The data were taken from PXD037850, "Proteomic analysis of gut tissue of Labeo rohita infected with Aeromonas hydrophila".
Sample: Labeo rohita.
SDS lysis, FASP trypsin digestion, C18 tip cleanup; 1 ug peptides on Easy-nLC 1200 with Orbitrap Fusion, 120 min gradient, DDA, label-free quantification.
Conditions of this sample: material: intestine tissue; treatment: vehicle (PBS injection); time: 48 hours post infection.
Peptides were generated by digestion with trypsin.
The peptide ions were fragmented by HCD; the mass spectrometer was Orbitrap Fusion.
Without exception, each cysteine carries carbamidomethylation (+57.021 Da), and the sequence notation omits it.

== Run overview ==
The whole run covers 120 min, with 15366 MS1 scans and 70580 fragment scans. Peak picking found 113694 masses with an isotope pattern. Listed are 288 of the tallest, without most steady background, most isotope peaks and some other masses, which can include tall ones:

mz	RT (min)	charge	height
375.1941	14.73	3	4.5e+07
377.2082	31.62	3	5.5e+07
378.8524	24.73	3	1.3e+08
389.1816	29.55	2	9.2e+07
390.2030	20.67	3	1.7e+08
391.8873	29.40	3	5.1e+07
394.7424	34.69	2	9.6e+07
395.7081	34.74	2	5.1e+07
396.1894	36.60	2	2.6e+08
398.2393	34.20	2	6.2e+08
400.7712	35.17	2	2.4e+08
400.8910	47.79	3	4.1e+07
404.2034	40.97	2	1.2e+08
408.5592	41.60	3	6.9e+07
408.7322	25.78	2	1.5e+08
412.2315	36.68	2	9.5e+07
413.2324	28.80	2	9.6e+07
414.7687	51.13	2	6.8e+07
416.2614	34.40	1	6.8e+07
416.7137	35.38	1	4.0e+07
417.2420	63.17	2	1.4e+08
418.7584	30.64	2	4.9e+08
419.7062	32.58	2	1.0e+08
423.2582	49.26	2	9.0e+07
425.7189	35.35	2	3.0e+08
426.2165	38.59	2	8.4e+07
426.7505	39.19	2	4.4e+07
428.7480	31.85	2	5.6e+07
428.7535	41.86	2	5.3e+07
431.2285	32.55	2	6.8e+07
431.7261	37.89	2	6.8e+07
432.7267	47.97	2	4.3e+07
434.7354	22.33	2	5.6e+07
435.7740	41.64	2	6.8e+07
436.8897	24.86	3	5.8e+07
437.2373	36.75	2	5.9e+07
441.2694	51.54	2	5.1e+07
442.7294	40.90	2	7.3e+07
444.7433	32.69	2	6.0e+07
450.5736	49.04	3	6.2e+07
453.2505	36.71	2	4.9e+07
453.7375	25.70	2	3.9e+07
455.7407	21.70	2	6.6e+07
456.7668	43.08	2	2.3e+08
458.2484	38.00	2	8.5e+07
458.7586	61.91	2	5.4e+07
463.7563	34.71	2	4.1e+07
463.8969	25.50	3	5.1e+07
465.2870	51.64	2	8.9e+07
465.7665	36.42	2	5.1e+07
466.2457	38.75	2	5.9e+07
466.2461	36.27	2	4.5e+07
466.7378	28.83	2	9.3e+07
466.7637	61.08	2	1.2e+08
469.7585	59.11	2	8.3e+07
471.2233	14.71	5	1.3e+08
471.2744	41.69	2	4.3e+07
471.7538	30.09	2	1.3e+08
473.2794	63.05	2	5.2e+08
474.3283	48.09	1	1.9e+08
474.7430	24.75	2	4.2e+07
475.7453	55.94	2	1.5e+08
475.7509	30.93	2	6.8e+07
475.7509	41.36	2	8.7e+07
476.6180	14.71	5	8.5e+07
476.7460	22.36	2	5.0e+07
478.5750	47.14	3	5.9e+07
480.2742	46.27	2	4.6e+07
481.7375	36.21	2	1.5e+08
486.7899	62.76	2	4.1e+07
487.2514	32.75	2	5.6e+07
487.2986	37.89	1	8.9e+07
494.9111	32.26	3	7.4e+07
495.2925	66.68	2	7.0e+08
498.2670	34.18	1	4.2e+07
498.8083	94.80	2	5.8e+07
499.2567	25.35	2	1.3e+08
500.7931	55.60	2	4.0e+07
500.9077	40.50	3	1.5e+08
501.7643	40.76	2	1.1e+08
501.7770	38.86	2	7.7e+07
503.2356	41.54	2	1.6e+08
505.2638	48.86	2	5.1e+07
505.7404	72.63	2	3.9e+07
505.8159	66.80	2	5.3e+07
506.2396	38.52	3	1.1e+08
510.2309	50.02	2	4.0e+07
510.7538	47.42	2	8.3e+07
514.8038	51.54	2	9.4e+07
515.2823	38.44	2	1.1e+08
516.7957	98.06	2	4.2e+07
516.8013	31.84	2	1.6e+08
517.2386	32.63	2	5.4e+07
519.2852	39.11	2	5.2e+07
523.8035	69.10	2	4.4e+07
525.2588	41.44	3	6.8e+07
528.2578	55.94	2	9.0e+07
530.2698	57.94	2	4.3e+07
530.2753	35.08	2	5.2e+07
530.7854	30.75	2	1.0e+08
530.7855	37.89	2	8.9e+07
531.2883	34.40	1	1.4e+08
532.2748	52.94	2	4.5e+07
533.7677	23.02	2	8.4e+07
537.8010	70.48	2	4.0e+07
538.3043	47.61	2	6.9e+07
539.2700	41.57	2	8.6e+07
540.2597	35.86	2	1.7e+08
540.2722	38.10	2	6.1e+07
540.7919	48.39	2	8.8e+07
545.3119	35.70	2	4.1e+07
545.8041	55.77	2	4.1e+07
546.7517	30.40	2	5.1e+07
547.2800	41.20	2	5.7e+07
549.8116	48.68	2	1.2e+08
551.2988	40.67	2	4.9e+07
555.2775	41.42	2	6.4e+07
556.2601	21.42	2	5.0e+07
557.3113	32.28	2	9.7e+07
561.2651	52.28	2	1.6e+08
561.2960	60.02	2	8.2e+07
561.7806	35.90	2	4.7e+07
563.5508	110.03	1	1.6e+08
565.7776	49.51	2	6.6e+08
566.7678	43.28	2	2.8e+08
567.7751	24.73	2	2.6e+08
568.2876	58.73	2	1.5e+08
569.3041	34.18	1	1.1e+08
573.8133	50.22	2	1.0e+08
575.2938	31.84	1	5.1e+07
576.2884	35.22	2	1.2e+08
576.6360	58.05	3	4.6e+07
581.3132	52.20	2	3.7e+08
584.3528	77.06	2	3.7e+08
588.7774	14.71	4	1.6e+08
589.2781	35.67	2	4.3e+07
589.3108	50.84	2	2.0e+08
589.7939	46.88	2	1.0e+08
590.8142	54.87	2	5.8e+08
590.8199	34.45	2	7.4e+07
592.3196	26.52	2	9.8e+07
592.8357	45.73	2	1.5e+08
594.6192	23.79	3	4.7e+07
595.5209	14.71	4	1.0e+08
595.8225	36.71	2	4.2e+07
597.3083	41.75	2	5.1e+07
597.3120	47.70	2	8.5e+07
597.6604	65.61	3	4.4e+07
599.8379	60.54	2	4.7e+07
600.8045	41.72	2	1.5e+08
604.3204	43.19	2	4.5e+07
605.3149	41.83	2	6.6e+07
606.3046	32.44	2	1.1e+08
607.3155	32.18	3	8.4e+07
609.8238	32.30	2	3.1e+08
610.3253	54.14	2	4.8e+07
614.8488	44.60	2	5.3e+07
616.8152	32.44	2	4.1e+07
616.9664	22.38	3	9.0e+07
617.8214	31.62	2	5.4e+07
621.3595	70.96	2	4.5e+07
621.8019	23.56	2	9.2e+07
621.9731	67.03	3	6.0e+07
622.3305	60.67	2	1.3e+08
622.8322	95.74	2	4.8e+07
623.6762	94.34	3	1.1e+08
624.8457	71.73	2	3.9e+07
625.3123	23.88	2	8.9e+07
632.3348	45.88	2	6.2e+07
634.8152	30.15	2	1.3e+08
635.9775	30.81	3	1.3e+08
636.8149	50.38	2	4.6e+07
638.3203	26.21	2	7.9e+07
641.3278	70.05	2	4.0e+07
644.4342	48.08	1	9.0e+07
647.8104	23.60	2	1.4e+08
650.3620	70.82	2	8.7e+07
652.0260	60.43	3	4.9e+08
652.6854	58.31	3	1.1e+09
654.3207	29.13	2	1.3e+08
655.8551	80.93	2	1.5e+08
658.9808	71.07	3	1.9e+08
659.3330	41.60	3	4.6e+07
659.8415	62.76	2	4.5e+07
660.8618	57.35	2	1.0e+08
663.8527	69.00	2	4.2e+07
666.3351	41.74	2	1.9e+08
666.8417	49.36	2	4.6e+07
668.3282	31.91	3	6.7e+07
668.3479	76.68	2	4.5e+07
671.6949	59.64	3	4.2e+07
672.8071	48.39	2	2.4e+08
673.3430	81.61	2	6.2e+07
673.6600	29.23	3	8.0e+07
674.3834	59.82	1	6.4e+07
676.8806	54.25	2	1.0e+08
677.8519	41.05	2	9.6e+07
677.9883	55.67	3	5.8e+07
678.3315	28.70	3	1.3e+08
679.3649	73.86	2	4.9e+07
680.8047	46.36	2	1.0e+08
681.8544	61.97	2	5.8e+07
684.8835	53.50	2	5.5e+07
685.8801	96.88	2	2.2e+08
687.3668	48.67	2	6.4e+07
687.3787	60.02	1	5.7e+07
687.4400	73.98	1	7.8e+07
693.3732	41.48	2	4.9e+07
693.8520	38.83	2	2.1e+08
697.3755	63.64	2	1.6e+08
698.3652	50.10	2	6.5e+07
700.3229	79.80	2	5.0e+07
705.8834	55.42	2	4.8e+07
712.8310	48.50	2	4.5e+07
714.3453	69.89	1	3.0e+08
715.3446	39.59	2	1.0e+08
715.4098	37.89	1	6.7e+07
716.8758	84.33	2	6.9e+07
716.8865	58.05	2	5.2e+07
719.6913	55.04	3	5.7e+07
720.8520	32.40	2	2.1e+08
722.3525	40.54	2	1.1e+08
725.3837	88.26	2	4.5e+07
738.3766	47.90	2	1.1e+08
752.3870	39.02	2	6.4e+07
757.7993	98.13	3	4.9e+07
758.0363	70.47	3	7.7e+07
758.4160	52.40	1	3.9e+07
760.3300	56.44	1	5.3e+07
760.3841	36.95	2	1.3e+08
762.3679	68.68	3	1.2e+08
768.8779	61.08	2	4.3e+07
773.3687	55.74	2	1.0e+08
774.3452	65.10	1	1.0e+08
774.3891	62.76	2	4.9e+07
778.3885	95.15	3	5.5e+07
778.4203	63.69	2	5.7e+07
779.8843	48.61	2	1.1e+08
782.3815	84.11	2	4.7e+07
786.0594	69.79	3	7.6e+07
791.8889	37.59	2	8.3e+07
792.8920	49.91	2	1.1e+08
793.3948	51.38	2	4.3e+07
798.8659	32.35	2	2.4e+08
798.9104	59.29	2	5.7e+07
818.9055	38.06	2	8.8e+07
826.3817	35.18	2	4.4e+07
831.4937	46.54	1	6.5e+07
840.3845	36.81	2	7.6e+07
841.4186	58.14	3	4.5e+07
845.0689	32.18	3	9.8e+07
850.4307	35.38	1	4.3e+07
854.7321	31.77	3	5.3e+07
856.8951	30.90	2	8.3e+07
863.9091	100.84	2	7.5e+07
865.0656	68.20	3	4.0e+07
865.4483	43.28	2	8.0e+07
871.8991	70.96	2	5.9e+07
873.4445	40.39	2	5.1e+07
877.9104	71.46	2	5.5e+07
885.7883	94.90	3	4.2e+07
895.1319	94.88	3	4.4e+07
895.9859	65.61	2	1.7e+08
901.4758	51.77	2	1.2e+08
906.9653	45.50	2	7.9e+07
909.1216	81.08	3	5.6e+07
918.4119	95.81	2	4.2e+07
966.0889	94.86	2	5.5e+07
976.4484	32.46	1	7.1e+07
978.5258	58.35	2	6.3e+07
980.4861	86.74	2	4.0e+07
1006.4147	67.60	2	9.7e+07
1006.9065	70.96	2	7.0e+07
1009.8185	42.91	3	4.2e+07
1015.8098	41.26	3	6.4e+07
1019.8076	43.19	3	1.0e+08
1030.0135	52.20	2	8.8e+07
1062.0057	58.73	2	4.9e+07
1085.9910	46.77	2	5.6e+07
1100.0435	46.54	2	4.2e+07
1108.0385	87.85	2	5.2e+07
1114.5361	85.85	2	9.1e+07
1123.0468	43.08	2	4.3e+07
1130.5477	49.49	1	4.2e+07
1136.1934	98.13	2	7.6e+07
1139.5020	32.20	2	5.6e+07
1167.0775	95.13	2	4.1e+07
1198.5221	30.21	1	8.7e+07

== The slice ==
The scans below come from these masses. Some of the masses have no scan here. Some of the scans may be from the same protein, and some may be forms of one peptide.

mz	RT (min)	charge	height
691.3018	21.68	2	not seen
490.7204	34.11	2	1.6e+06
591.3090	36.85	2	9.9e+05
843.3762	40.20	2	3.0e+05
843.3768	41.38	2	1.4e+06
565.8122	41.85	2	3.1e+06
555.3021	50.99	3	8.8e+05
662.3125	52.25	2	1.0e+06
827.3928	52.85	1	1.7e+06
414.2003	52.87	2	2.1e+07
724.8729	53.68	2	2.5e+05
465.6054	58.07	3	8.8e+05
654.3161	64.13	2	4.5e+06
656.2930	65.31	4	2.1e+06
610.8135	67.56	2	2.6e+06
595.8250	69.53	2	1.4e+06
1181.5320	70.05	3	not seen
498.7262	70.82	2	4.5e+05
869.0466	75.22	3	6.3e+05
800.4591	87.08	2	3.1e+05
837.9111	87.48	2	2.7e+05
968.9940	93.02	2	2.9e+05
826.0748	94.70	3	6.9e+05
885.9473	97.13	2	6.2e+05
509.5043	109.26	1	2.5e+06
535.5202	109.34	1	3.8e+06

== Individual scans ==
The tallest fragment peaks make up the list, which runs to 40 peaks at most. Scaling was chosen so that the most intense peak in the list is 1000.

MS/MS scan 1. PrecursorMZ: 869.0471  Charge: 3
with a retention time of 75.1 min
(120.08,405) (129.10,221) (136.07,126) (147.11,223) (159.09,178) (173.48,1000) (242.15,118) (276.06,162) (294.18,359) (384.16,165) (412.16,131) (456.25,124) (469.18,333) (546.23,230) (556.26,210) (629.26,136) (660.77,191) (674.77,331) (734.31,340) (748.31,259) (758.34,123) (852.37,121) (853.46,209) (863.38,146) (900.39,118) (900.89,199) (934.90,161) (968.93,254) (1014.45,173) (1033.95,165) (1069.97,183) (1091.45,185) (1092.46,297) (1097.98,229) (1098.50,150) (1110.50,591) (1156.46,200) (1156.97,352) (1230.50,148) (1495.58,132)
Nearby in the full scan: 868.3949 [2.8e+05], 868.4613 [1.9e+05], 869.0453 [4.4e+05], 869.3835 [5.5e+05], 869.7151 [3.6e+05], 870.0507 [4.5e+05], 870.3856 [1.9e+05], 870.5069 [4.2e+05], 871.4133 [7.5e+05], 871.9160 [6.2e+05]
Sequence: [Gln->pyro-Glu]-QGGWGAEHREPCFPFEQGEEFK, probability 90%
Annotation: 120.08 imm. F | 129.10 y(1)-H2O | 147.11 y(1) | 159.09 imm. W | 294.18 y(2) | 384.16 a(4) | 412.16 b(4) | 469.18 b(5) | 546.23 b(10)²⁺ | 674.77 b(12)²⁺ | 748.31 b(13)²⁺ | 900.39 y(14)²⁺ | 900.89 y(14)²⁺ 13C | 968.93 y(15)²⁺ | 1091.45 b(10) | 1110.50 y(9) | 1156.46 b(20)²⁺ | 1156.97 b(20)²⁺ 13C

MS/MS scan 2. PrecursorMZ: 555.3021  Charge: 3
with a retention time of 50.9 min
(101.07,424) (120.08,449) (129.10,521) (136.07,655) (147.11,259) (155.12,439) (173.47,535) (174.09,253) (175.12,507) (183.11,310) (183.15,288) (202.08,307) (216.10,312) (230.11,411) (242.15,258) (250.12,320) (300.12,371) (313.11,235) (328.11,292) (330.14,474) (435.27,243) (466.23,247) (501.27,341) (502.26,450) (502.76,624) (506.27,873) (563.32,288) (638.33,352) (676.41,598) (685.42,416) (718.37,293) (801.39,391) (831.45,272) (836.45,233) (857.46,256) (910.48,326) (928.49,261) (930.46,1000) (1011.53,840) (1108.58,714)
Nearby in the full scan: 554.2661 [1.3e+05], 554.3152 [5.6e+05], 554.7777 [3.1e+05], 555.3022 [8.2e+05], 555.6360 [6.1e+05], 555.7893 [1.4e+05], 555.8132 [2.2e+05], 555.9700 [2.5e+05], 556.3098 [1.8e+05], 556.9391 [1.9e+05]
Sequence: NSQIIPPIYHTQPR, probability 99%
Annotation: 101.07 imm. Q | 136.07 imm. Y | 174.09 a(2) | 175.12 y(1) | 202.08 b(2) | 313.11 b(3)-NH3 | 330.14 b(3) | 501.27 y(4) | 506.27 y(8)²⁺ | 638.33 y(5) | 801.39 y(6) | 1011.53 y(8) | 1108.58 y(9)

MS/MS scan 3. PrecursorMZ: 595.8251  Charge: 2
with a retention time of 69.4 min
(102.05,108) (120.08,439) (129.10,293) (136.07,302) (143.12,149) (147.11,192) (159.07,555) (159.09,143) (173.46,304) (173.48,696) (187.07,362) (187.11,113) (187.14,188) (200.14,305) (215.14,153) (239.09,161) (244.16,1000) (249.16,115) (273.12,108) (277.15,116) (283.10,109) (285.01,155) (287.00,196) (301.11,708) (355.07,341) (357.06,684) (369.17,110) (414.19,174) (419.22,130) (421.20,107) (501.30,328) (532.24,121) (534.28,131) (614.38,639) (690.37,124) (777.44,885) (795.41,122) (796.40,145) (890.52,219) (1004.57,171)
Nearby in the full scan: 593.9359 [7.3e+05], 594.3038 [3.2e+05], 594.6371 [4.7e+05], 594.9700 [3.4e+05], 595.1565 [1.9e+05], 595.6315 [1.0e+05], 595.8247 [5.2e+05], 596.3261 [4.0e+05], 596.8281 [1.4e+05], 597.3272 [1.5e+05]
Sequence: DANLYISGLPK, probability 99%
Annotation: 129.10 y(1)-H2O | 136.07 imm. Y | 147.11 y(1) | 159.07 a(2) | 187.07 b(2) | 244.16 y(2) | 249.16 internal-LY-CO | 273.12 a(3) | 277.15 internal-LY | 283.10 b(3)-H2O | 301.11 b(3) | 414.19 b(4) | 421.20 internal-YISG | 501.30 y(5) | 614.38 y(6) | 777.44 y(7) | 890.52 y(8) | 1004.57 y(9)

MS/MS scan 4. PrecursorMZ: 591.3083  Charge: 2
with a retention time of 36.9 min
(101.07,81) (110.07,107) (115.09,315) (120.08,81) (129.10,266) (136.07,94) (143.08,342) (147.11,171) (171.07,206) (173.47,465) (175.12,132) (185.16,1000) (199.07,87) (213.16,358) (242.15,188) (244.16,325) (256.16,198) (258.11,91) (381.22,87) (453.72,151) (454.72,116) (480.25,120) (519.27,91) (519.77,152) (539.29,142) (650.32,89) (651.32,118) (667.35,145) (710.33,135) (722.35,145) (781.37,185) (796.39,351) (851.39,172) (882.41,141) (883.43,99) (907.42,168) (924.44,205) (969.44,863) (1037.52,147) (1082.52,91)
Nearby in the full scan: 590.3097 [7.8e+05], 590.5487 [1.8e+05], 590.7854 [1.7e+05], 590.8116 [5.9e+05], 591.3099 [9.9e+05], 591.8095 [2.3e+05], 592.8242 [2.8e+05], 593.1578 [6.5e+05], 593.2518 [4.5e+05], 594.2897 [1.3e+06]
Sequence: VLSTATETMTK, probability 99%
Annotation: 129.10 y(1)-H2O | 147.11 y(1) | 185.16 a(2) | 213.16 b(2) | 480.25 y(4) | 710.33 y(6) | 781.37 y(7) | 882.41 y(8) | 969.44 y(9) | 1082.52 y(10)

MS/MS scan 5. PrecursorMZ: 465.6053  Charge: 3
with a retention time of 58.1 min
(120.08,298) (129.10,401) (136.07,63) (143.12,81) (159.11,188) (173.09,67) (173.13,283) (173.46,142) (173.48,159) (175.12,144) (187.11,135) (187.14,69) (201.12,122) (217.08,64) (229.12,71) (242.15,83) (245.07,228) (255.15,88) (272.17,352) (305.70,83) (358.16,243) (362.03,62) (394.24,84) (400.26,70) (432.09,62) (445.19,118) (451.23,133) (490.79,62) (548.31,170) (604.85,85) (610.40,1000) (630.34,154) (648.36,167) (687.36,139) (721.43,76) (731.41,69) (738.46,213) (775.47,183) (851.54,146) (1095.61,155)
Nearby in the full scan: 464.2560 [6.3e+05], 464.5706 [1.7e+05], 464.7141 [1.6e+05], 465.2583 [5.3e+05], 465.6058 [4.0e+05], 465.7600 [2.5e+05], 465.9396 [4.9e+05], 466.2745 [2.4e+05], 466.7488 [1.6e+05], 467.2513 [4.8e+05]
Sequence: VSIDELQPLKPR, probability 99%
Annotation: 159.11 a(2) | 173.13 internal-SI-CO | 175.12 y(1) | 187.11 b(2) | 201.12 internal-SI | 217.08 internal-DE-CO | 229.12 internal-ID | 242.15 internal-LQ | 245.07 internal-DE | 272.17 y(2) | 305.70 y(5)²⁺ | 358.16 internal-IDE | 400.26 y(3) | 445.19 internal-SIDE | 490.79 y(8)²⁺ | 548.31 y(9)²⁺ | 604.85 y(10)²⁺ | 610.40 y(5) | 648.36 y(11)²⁺ | 721.43 y(6)-NH3 | 738.46 y(6) | 851.54 y(7) | 1095.61 y(9)

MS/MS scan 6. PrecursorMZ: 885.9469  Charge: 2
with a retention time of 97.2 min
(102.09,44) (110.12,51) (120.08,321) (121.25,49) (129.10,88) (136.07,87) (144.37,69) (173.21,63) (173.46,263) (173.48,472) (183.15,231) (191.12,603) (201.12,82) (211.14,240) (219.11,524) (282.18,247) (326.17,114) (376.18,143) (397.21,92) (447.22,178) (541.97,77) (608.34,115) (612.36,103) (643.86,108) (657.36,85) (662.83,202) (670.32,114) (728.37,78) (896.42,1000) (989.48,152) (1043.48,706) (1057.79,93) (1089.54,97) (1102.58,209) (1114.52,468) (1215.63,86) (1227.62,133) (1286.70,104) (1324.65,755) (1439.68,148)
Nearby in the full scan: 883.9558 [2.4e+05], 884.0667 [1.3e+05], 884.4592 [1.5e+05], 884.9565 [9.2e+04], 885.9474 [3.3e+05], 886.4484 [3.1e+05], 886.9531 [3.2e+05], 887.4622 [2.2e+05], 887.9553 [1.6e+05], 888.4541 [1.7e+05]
Sequence: AFLDPLAFPEQYGFR, probability 99%
Annotation: 120.08 imm. F | 136.07 imm. Y | 183.15 internal-PL-CO | 191.12 a(2) | 211.14 internal-PL | 219.11 b(2) | 282.18 internal-PLA | 326.17 internal-LDP | 376.18 internal-FLD | 397.21 internal-DPLA | 447.22 b(4) | 657.36 b(6) | 662.83 y(11)²⁺ | 670.32 y(5) | 896.42 y(7) | 1043.48 y(8) | 1114.52 y(9) | 1227.62 y(10) | 1324.65 y(11) | 1439.68 y(12)

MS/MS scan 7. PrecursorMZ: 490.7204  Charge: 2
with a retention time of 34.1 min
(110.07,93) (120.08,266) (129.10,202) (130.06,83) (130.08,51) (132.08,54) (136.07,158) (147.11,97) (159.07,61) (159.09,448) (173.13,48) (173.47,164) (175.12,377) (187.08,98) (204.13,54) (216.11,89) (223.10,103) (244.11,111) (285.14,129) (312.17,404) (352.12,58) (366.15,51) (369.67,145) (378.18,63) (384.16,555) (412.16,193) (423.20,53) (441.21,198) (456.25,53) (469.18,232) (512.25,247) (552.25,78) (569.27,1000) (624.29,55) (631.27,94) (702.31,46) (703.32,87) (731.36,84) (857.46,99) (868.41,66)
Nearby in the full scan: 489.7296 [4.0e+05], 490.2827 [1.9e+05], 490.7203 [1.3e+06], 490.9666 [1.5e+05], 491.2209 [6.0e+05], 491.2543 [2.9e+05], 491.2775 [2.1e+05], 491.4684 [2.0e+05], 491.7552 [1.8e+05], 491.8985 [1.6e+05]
Sequence: [Gln->pyro-Glu]-QGGWGAEHR, probability 99%
Annotation: 110.07 imm. H | 159.09 imm. W | 175.12 y(1) | 216.11 internal-GW-CO | 244.11 internal-GW | 285.14 y(5)²⁺ | 312.17 y(2) | 369.67 y(6)-NH3²⁺ | 378.18 y(6)²⁺ | 384.16 a(4) | 412.16 b(4) | 423.20 y(3)-H2O | 441.21 y(3) | 469.18 b(5) | 512.25 y(4) | 552.25 y(5)-NH3 | 569.27 y(5)

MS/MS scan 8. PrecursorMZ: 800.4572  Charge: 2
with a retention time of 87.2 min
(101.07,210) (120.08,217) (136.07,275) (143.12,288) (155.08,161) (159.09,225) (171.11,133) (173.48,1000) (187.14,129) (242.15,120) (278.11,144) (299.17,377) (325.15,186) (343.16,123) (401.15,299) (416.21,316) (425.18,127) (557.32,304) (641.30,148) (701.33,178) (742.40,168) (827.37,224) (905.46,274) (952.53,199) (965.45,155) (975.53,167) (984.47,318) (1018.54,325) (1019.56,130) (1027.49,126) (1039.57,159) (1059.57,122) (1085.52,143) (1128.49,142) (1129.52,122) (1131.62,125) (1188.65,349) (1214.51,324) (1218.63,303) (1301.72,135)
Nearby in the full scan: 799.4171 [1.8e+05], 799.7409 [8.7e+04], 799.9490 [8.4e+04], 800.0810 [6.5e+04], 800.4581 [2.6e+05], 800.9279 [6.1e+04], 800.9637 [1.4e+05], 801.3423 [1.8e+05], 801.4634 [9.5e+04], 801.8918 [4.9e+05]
Sequence: GLQLGLLYNAPEALK, probability 99%
Annotation: 101.07 imm. Q | 136.07 imm. Y | 143.12 a(2) | 171.11 b(2) | 299.17 b(3) | 557.32 y(5) | 742.40 y(7) | 905.46 y(8) | 1018.54 y(9) | 1188.65 y(11)

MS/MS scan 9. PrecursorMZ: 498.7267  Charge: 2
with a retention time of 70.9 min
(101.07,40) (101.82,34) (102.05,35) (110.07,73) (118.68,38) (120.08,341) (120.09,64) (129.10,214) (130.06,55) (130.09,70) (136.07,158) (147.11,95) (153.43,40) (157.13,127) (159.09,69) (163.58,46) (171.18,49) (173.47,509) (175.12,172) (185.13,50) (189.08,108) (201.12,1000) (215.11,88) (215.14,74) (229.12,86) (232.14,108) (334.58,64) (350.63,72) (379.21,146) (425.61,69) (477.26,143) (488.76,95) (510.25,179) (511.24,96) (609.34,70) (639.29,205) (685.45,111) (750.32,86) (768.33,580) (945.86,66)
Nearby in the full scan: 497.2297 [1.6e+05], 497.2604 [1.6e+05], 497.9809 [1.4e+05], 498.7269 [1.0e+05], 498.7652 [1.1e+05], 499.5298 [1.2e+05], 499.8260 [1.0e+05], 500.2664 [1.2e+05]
Sequence: DIEEMFGR, probability 99%
Annotation: 102.05 imm. E | 120.08 imm. F | 175.12 y(1) | 201.12 a(2) | 215.11 y(2)-NH3 | 229.12 b(2) | 232.14 y(2) | 379.21 y(3) | 639.29 y(5) | 750.32 y(6)-H2O | 768.33 y(6)

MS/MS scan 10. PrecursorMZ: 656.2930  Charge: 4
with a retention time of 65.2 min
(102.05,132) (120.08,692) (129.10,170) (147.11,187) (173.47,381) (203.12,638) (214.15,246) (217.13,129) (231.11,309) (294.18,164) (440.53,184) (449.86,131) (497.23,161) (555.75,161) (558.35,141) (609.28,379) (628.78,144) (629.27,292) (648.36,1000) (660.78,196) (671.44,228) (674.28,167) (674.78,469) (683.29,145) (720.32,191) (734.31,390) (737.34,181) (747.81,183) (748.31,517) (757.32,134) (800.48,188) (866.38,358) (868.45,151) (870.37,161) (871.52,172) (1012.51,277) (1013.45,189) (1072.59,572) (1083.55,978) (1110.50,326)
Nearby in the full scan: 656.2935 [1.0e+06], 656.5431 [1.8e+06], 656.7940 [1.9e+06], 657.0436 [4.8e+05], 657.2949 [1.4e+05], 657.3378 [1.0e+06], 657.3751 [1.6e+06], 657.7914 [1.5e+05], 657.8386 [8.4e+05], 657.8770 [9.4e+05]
Relative to scan 1, this peptide measures about 17.02 Da heavier. The peaks in common include that scan's y(1), y(2) and y(9). Shifted by that mass, divided by the ion's charge: that scan's b(12)²⁺ to 683.29.
Sequence: QGGWGAEHREPCFPFEQGEEFK, probability 90%
Annotation: 102.05 imm. E | 120.08 imm. F | 129.10 y(1)-H2O | 147.11 y(1) | 294.18 y(2) | 555.75 y(9)²⁺ | 609.28 y(5) | 629.27 b(16)³⁺ | 674.28 b(12)-H2O²⁺ | 674.78 b(12)-NH3²⁺ | 683.29 b(12)²⁺ | 720.32 y(6)-NH3 | 737.34 y(6) | 747.81 b(13)-H2O²⁺ | 748.31 b(13)-NH3²⁺ | 866.38 y(7) | 870.37 b(15)-NH3²⁺ | 1013.45 y(8) | 1110.50 y(9)

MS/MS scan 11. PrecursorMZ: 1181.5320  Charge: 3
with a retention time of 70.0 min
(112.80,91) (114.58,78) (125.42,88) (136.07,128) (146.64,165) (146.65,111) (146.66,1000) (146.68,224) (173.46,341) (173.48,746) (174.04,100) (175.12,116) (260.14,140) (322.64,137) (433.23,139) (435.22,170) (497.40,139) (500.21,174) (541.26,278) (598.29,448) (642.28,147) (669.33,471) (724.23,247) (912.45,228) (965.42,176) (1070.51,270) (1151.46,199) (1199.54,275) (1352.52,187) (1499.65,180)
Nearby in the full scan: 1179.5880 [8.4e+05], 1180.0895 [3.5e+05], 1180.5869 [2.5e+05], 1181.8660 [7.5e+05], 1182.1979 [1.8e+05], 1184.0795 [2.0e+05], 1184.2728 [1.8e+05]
Sequence: unassigned

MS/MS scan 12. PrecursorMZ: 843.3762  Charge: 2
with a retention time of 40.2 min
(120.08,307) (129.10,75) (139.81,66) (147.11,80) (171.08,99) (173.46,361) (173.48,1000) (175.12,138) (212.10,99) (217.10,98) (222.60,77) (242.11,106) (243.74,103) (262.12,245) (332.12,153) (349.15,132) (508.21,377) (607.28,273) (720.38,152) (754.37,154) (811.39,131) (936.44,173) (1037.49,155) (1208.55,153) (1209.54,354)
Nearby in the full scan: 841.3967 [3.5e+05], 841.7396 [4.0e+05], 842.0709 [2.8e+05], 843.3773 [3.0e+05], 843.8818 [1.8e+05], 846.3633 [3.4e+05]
Sequence: FNSQGDTN[Deamidated]TIVCNSK, probability 95%
Annotation: 120.08 imm. F | 129.10 y(1)-H2O | 147.11 y(1) | 262.12 b(2) | 332.12 b(3)-NH3 | 349.15 b(3) | 508.21 y(4) | 607.28 y(5) | 720.38 y(6) | 936.44 y(8) | 1037.49 y(9) | 1209.54 y(11)

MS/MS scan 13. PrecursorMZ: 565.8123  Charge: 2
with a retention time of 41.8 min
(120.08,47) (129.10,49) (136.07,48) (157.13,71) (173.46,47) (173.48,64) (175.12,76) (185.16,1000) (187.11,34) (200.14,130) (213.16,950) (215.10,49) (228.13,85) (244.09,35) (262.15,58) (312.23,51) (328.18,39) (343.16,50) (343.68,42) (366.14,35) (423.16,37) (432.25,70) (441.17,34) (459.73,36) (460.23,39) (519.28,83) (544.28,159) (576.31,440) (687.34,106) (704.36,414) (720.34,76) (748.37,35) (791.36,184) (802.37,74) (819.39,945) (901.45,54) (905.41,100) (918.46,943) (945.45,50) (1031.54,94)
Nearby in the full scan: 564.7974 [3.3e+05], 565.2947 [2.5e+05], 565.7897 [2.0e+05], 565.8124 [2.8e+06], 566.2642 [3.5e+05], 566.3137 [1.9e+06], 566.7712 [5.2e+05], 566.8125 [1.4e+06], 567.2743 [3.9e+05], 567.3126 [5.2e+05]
Sequence: VLVDQGSGLSR, probability 99%
Annotation: 175.12 y(1) | 185.16 a(2) | 187.11 internal-VD-CO | 213.16 b(2) | 215.10 internal-VD | 244.09 internal-DQ | 262.15 y(2) | 312.23 b(3) | 328.18 internal-LVD | 343.16 internal-VDQ | 343.68 y(7)-H2O²⁺ | 432.25 y(4) | 459.73 y(9)²⁺ | 460.23 y(9)²⁺ 13C | 519.28 y(5) | 576.31 y(6) | 687.34 y(7)-NH3 | 704.36 y(7) | 802.37 y(8)-NH3 | 819.39 y(8) | 918.46 y(9) | 1031.54 y(10)

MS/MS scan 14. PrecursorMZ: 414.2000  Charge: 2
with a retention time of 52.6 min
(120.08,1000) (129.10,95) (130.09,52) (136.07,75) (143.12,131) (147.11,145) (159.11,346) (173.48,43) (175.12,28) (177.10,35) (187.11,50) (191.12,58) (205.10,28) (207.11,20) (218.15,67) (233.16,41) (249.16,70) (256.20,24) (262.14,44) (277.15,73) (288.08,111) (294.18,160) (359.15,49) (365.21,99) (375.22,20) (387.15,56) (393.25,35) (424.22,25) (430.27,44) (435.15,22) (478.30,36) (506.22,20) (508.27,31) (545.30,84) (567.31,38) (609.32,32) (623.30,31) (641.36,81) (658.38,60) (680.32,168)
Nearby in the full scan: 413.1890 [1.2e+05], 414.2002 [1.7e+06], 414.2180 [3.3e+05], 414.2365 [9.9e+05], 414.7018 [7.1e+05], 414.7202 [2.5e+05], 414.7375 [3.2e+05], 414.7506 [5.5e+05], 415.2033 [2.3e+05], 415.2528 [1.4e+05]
Sequence: FGDDVFK, probability 99%
Annotation: 120.08 imm. F | 129.10 y(1)-H2O | 130.09 y(1)-NH3 | 147.11 y(1) | 177.10 a(2) | 205.10 b(2) | 277.15 y(2)-NH3 | 288.08 internal-GDD | 294.18 y(2) | 387.15 internal-GDDV | 393.25 y(3) | 435.15 b(4) | 508.27 y(4) | 623.30 y(5) | 680.32 y(6)

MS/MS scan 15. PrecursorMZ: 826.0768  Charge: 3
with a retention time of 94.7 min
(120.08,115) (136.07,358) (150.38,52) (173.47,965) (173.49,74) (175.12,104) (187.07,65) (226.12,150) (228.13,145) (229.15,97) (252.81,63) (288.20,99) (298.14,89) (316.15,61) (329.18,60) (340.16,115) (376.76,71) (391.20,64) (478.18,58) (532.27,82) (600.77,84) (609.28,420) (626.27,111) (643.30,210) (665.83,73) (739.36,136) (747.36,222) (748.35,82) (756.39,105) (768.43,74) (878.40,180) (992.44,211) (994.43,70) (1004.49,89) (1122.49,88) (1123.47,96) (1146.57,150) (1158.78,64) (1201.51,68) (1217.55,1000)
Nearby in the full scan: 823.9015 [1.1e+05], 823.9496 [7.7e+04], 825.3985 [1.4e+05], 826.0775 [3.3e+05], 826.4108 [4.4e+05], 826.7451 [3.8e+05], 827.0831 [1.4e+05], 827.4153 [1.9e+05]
Sequence: DAQTNLIINYLPQNMSQDELR, probability 99%
Annotation: 136.07 imm. Y | 175.12 y(1) | 187.07 b(2) | 226.12 internal-PQ | 228.13 internal-NL | 288.20 y(2) | 329.18 internal-TNL | 340.16 internal-PQN | 532.27 y(4) | 600.77 y(10)-NH3²⁺ | 609.28 y(10)²⁺ | 626.27 b(6)-NH3 | 643.30 b(6) | 739.36 b(7)-NH3 | 747.36 y(6) | 756.39 b(7) | 878.40 y(7) | 992.44 y(8) | 1146.57 b(10) | 1217.55 y(10)

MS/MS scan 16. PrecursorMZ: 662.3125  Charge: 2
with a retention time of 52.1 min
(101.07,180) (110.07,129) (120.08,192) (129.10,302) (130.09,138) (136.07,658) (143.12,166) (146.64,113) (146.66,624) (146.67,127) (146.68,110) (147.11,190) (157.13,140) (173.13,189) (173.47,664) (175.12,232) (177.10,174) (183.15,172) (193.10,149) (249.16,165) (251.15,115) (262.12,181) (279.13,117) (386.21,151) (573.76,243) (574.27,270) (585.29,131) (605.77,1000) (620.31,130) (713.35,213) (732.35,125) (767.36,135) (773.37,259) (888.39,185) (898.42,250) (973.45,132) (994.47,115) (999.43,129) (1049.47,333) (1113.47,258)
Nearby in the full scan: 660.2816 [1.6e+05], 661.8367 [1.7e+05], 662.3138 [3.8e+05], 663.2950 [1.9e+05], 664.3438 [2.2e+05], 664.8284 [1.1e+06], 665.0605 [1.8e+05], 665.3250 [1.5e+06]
Sequence: LPGGTMM[Oxidation]SFPNR, probability 55%; or LPGGTM[Oxidation]MSFPNR, probability 40%
Annotation for the leading candidate: 120.08 imm. F | 175.12 y(1) | 183.15 a(2) | 386.21 y(3) | 573.76 y(11)-CH4SO²⁺ | 605.77 y(11)²⁺ | 620.31 y(5) | 999.43 y(8) | 1049.47 y(10)-CH4SO | 1113.47 y(10)

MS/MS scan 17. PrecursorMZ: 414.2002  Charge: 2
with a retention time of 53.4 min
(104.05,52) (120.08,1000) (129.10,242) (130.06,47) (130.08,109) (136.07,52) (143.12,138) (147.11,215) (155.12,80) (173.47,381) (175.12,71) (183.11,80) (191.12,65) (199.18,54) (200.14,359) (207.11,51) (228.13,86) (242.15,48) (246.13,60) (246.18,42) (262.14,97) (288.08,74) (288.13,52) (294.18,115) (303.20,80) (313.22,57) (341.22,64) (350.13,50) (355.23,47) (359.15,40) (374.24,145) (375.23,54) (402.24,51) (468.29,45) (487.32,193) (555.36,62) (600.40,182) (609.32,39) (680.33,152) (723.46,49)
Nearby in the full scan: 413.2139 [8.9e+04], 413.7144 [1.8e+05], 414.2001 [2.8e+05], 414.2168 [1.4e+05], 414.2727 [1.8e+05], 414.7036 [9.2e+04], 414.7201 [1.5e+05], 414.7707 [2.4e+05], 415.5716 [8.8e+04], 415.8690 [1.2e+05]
The same precursor as scan 14. The peaks in common include scan 14's y(1), y(2) and y(6).
Sequence: FGDDVFK, probability 98%
Annotation: 120.08 imm. F | 129.10 y(1)-H2O | 130.08 y(1)-NH3 | 147.11 y(1) | 246.13 y(4)-NH3²⁺ | 288.08 internal-GDD | 294.18 y(2) | 680.33 y(6)

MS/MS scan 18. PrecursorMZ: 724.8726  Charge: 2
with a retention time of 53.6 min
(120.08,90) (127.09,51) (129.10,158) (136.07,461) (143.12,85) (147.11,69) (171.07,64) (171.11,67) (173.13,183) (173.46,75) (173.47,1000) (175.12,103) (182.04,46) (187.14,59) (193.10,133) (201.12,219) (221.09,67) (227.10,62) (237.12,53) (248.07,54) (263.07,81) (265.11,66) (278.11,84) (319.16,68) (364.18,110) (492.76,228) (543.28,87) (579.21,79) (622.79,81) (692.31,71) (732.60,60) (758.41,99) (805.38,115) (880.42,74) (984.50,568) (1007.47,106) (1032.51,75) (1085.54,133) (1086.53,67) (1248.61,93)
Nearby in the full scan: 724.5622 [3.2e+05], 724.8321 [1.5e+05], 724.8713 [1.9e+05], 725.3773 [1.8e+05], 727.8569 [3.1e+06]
Sequence: SLYTPEQEVQVR, probability 90%
Annotation: 136.07 imm. Y | 173.13 a(2) | 175.12 y(1) | 201.12 b(2) | 227.10 internal-PE | 237.12 internal-YT-CO | 265.11 internal-YT | 364.18 b(3) | 492.76 y(8)²⁺ | 543.28 y(9)²⁺ | 758.41 y(6) | 984.50 y(8) | 1085.54 y(9) | 1248.61 y(10)

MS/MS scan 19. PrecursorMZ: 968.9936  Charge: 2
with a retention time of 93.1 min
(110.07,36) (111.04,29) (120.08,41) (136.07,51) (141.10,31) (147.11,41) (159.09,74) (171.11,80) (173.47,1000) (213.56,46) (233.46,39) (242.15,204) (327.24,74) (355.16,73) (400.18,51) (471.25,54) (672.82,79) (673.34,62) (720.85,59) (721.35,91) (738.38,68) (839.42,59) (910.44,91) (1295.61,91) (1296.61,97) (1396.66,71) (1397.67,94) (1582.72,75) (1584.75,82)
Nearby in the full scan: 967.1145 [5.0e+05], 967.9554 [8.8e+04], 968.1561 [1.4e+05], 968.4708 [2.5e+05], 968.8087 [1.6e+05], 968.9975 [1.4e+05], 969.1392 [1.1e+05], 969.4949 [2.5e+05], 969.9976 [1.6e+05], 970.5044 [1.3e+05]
Sequence: LGAIWTGDNVATWEYLK, probability 90%
Annotation: 136.07 imm. Y | 147.11 y(1) | 159.09 imm. W | 171.11 b(2) | 242.15 b(3) | 400.18 internal-DNVA | 721.35 y(5)-NH3 | 738.38 y(5) | 839.42 y(6) | 910.44 b(9)-H2O | 1295.61 y(11) | 1296.61 y(11) 13C | 1396.66 y(12) | 1397.67 y(12) 13C | 1582.72 y(13)

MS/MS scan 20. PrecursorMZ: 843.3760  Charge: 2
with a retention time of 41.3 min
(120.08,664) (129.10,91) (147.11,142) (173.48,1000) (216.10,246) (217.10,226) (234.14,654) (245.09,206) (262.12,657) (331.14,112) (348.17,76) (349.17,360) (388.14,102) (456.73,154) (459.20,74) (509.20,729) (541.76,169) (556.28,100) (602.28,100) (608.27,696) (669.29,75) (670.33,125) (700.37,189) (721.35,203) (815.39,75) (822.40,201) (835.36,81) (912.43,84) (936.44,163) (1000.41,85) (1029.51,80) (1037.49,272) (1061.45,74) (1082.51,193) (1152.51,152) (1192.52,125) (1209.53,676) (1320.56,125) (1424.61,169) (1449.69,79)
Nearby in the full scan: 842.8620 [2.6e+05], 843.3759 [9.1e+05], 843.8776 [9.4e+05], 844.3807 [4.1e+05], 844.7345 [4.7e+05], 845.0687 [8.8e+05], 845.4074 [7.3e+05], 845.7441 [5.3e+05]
The same precursor as scan 12. A modification may sit on another residue here, which would move the fragments between the two sites. Recurring here: scan 12's b(2), y(1), y(8), y(9) and y(11).
Sequence: FNSQGDTNTIVCN[Deamidated]SK, probability 99%
Annotation: 120.08 imm. F | 129.10 y(1)-H2O | 147.11 y(1) | 216.10 internal-SQ | 234.14 y(2) | 245.09 b(2)-NH3 | 262.12 b(2) | 331.14 b(3)-H2O | 349.17 y(3) | 388.14 internal-SQGD | 459.20 b(4)-H2O | 509.20 y(4) | 608.27 y(5) | 721.35 y(6) | 822.40 y(7) | 936.44 y(8) | 1037.49 y(9) | 1061.45 b(10)-NH3 | 1152.51 y(10) | 1209.53 y(11) | 1424.61 y(13)

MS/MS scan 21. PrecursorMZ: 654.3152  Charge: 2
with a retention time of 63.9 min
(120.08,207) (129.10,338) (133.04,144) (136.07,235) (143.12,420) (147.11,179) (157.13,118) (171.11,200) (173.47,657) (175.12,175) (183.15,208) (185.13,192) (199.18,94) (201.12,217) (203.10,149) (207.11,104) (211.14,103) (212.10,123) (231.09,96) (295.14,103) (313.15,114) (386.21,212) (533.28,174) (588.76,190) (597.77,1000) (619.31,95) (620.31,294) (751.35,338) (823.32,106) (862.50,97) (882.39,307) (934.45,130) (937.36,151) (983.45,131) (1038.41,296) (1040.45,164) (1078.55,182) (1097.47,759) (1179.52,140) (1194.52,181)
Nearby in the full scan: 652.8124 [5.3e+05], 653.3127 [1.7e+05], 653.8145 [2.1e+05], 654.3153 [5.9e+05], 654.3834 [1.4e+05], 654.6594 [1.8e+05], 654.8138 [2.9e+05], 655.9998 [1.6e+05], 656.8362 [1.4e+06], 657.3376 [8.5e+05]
Sequence: LPGGTMMSFPNR, probability 99%
Annotation: 120.08 imm. F | 175.12 y(1) | 183.15 a(2) | 211.14 b(2) | 212.10 internal-PN | 313.15 internal-PGGT | 386.21 y(3) | 533.28 y(4) | 588.76 y(11)-H2O²⁺ | 597.77 y(11)²⁺ | 620.31 y(5) | 751.35 y(6) | 882.39 y(7) | 1040.45 y(9) | 1097.47 y(10) | 1194.52 y(11)

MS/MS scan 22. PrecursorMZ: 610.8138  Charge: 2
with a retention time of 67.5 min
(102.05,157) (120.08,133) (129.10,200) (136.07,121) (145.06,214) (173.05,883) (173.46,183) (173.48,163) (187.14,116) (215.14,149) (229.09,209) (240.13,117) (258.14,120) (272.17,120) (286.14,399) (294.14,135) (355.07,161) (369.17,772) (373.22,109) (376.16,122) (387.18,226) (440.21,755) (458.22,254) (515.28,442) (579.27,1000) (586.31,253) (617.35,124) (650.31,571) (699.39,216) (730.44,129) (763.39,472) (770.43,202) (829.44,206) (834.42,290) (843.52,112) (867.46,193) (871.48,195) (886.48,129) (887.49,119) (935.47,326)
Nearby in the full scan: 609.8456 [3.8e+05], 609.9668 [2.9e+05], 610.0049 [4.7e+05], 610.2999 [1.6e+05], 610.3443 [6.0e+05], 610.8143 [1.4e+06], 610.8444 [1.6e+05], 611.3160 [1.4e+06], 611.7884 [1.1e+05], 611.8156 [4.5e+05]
Sequence: TNELIM[Oxidation]DLGAK, probability 60%
Annotation: 102.05 imm. E | 129.10 y(1)-H2O | 258.14 y(3)-NH3 | 286.14 internal-DLG | 440.21 b(4)-H2O | 458.22 b(4) | 650.31 y(6) | 763.39 y(7)

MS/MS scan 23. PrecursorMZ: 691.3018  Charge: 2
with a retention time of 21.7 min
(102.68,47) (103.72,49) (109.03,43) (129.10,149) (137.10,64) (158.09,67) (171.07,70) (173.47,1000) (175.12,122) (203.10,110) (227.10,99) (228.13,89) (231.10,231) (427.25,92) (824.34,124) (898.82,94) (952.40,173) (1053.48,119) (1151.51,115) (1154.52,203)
Sequence: TEAQQQDYQDR, probability 90%
Annotation: 158.09 y(1)-NH3 | 175.12 y(1) | 203.10 a(2) | 231.10 b(2) | 824.34 y(6) | 952.40 y(7) | 1151.51 y(9)

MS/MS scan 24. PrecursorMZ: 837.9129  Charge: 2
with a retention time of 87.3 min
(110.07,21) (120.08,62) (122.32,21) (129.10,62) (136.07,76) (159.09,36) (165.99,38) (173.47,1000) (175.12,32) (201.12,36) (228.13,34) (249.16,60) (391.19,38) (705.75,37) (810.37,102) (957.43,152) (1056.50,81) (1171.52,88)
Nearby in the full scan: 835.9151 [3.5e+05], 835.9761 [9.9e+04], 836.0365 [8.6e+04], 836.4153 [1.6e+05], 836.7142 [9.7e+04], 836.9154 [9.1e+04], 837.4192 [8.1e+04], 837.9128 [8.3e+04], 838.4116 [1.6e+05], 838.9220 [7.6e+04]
Sequence: LYNLDVFGYDVNSR, probability 90%
Annotation: 120.08 imm. F | 136.07 imm. Y | 175.12 y(1) | 249.16 a(2) | 391.19 b(3) | 810.37 y(7) | 957.43 y(8) | 1056.50 y(9) | 1171.52 y(10)

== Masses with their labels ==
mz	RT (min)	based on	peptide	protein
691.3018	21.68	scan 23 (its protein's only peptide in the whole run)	TEAQQQDYQDR	Myelin-oligodendrocyte glycoprotein (A0ABQ8MVC3) (rests on one peptide)
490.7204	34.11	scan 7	[Gln->pyro-Glu]-QGGWGAEHR	Galectin (A0A498NLB5)
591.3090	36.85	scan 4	VLSTATETMTK	Enoyl-CoA delta isomerase 1, mitochondrial (A0A498MX93)
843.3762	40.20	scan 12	FNSQGDTN[Deamidated]TIVCNSK	Galectin (A0A498NLB5)
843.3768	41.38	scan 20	FNSQGDTNTIVCN[Deamidated]SK	Galectin (A0A498NLB5)
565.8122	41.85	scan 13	VLVDQGSGLSR	ELAV 1 isoform X1 (A0A498LT55)
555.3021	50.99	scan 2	NSQIIPPIYHTQPR	ELAV 1 isoform X1 (A0A498LT55)
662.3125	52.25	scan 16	LPGGTMM[Oxidation]SFPNR (site uncertain)	Galectin (A0A498NLB5)
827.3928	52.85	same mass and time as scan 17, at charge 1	FGDDVFK	Galectin (A0A498NLB5)
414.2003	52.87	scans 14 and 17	FGDDVFK	Galectin (A0A498NLB5)
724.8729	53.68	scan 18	SLYTPEQEVQVR	PR domain zinc finger protein 12 (A0A498MMD9)
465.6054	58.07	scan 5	VSIDELQPLKPR	Neutral alpha-glucosidase C (A0ABQ8LVA7)
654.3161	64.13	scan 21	LPGGTMMSFPNR	Galectin (A0A498NLB5)
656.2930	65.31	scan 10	QGGWGAEHREPCFPFEQGEEFK	Galectin (A0A498NLB5)
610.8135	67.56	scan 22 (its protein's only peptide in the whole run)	TNELIM[Oxidation]DLGAK (uncertain)	Centromere F-like isoform X1 (A0A498N559), if the peptide is right (rests on one peptide)
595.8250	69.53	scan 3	DANLYISGLPK	ELAV 1 isoform X1 (A0A498LT55)
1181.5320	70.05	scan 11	unknown	-
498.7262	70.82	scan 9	DIEEMFGR	ELAV 1 isoform X1 (A0A498LT55)
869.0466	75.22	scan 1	[Gln->pyro-Glu]-QGGWGAEHREPCFPFEQGEEFK	Galectin (A0A498NLB5)
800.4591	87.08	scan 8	GLQLGLLYNAPEALK	Enoyl-CoA delta isomerase 1, mitochondrial (A0A498MX93)
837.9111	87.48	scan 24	LYNLDVFGYDVNSR	Neutral alpha-glucosidase C (A0ABQ8LVA7)
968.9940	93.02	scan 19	LGAIWTGDNVATWEYLK	Neutral alpha-glucosidase C (A0ABQ8LVA7)
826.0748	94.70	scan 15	DAQTNLIINYLPQNMSQDELR	ELAV 1 isoform X1 (A0A498LT55)
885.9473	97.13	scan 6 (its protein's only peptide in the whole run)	AFLDPLAFPEQYGFR	Aminopeptidase NAALADL1 (A0A498NJK4) (rests on one peptide)
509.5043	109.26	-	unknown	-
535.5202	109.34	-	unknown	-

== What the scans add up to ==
- Scans 1, 7, 10, 12, 14, 16, 17, 20 and 21: 5 peptides of Galectin (ROHU_016143, A0A498NLB5). These scans cover residues 48-84 and 98-116 of its 132 residues.
- Scans 2, 3, 9, 13 and 15: 5 peptides of ELAV 1 isoform X1 (ROHU_031047, A0A498LT55). These scans cover residues 192-212, 243-253, 259-266, 275-285 and 330-343 of its 464 residues.
- Scans 4 and 8: 2 peptides of Enoyl-CoA delta isomerase 1, mitochondrial (ROHU_005693, A0A498MX93). These scans cover residues 151-165 and 178-188 of its 248 residues.
- Scans 5, 19 and 24: 3 peptides of Neutral alpha-glucosidase C (H4Q32_011310, A0ABQ8LVA7). These scans cover residues 83-94, 237-250 and 567-583 of its 711 residues.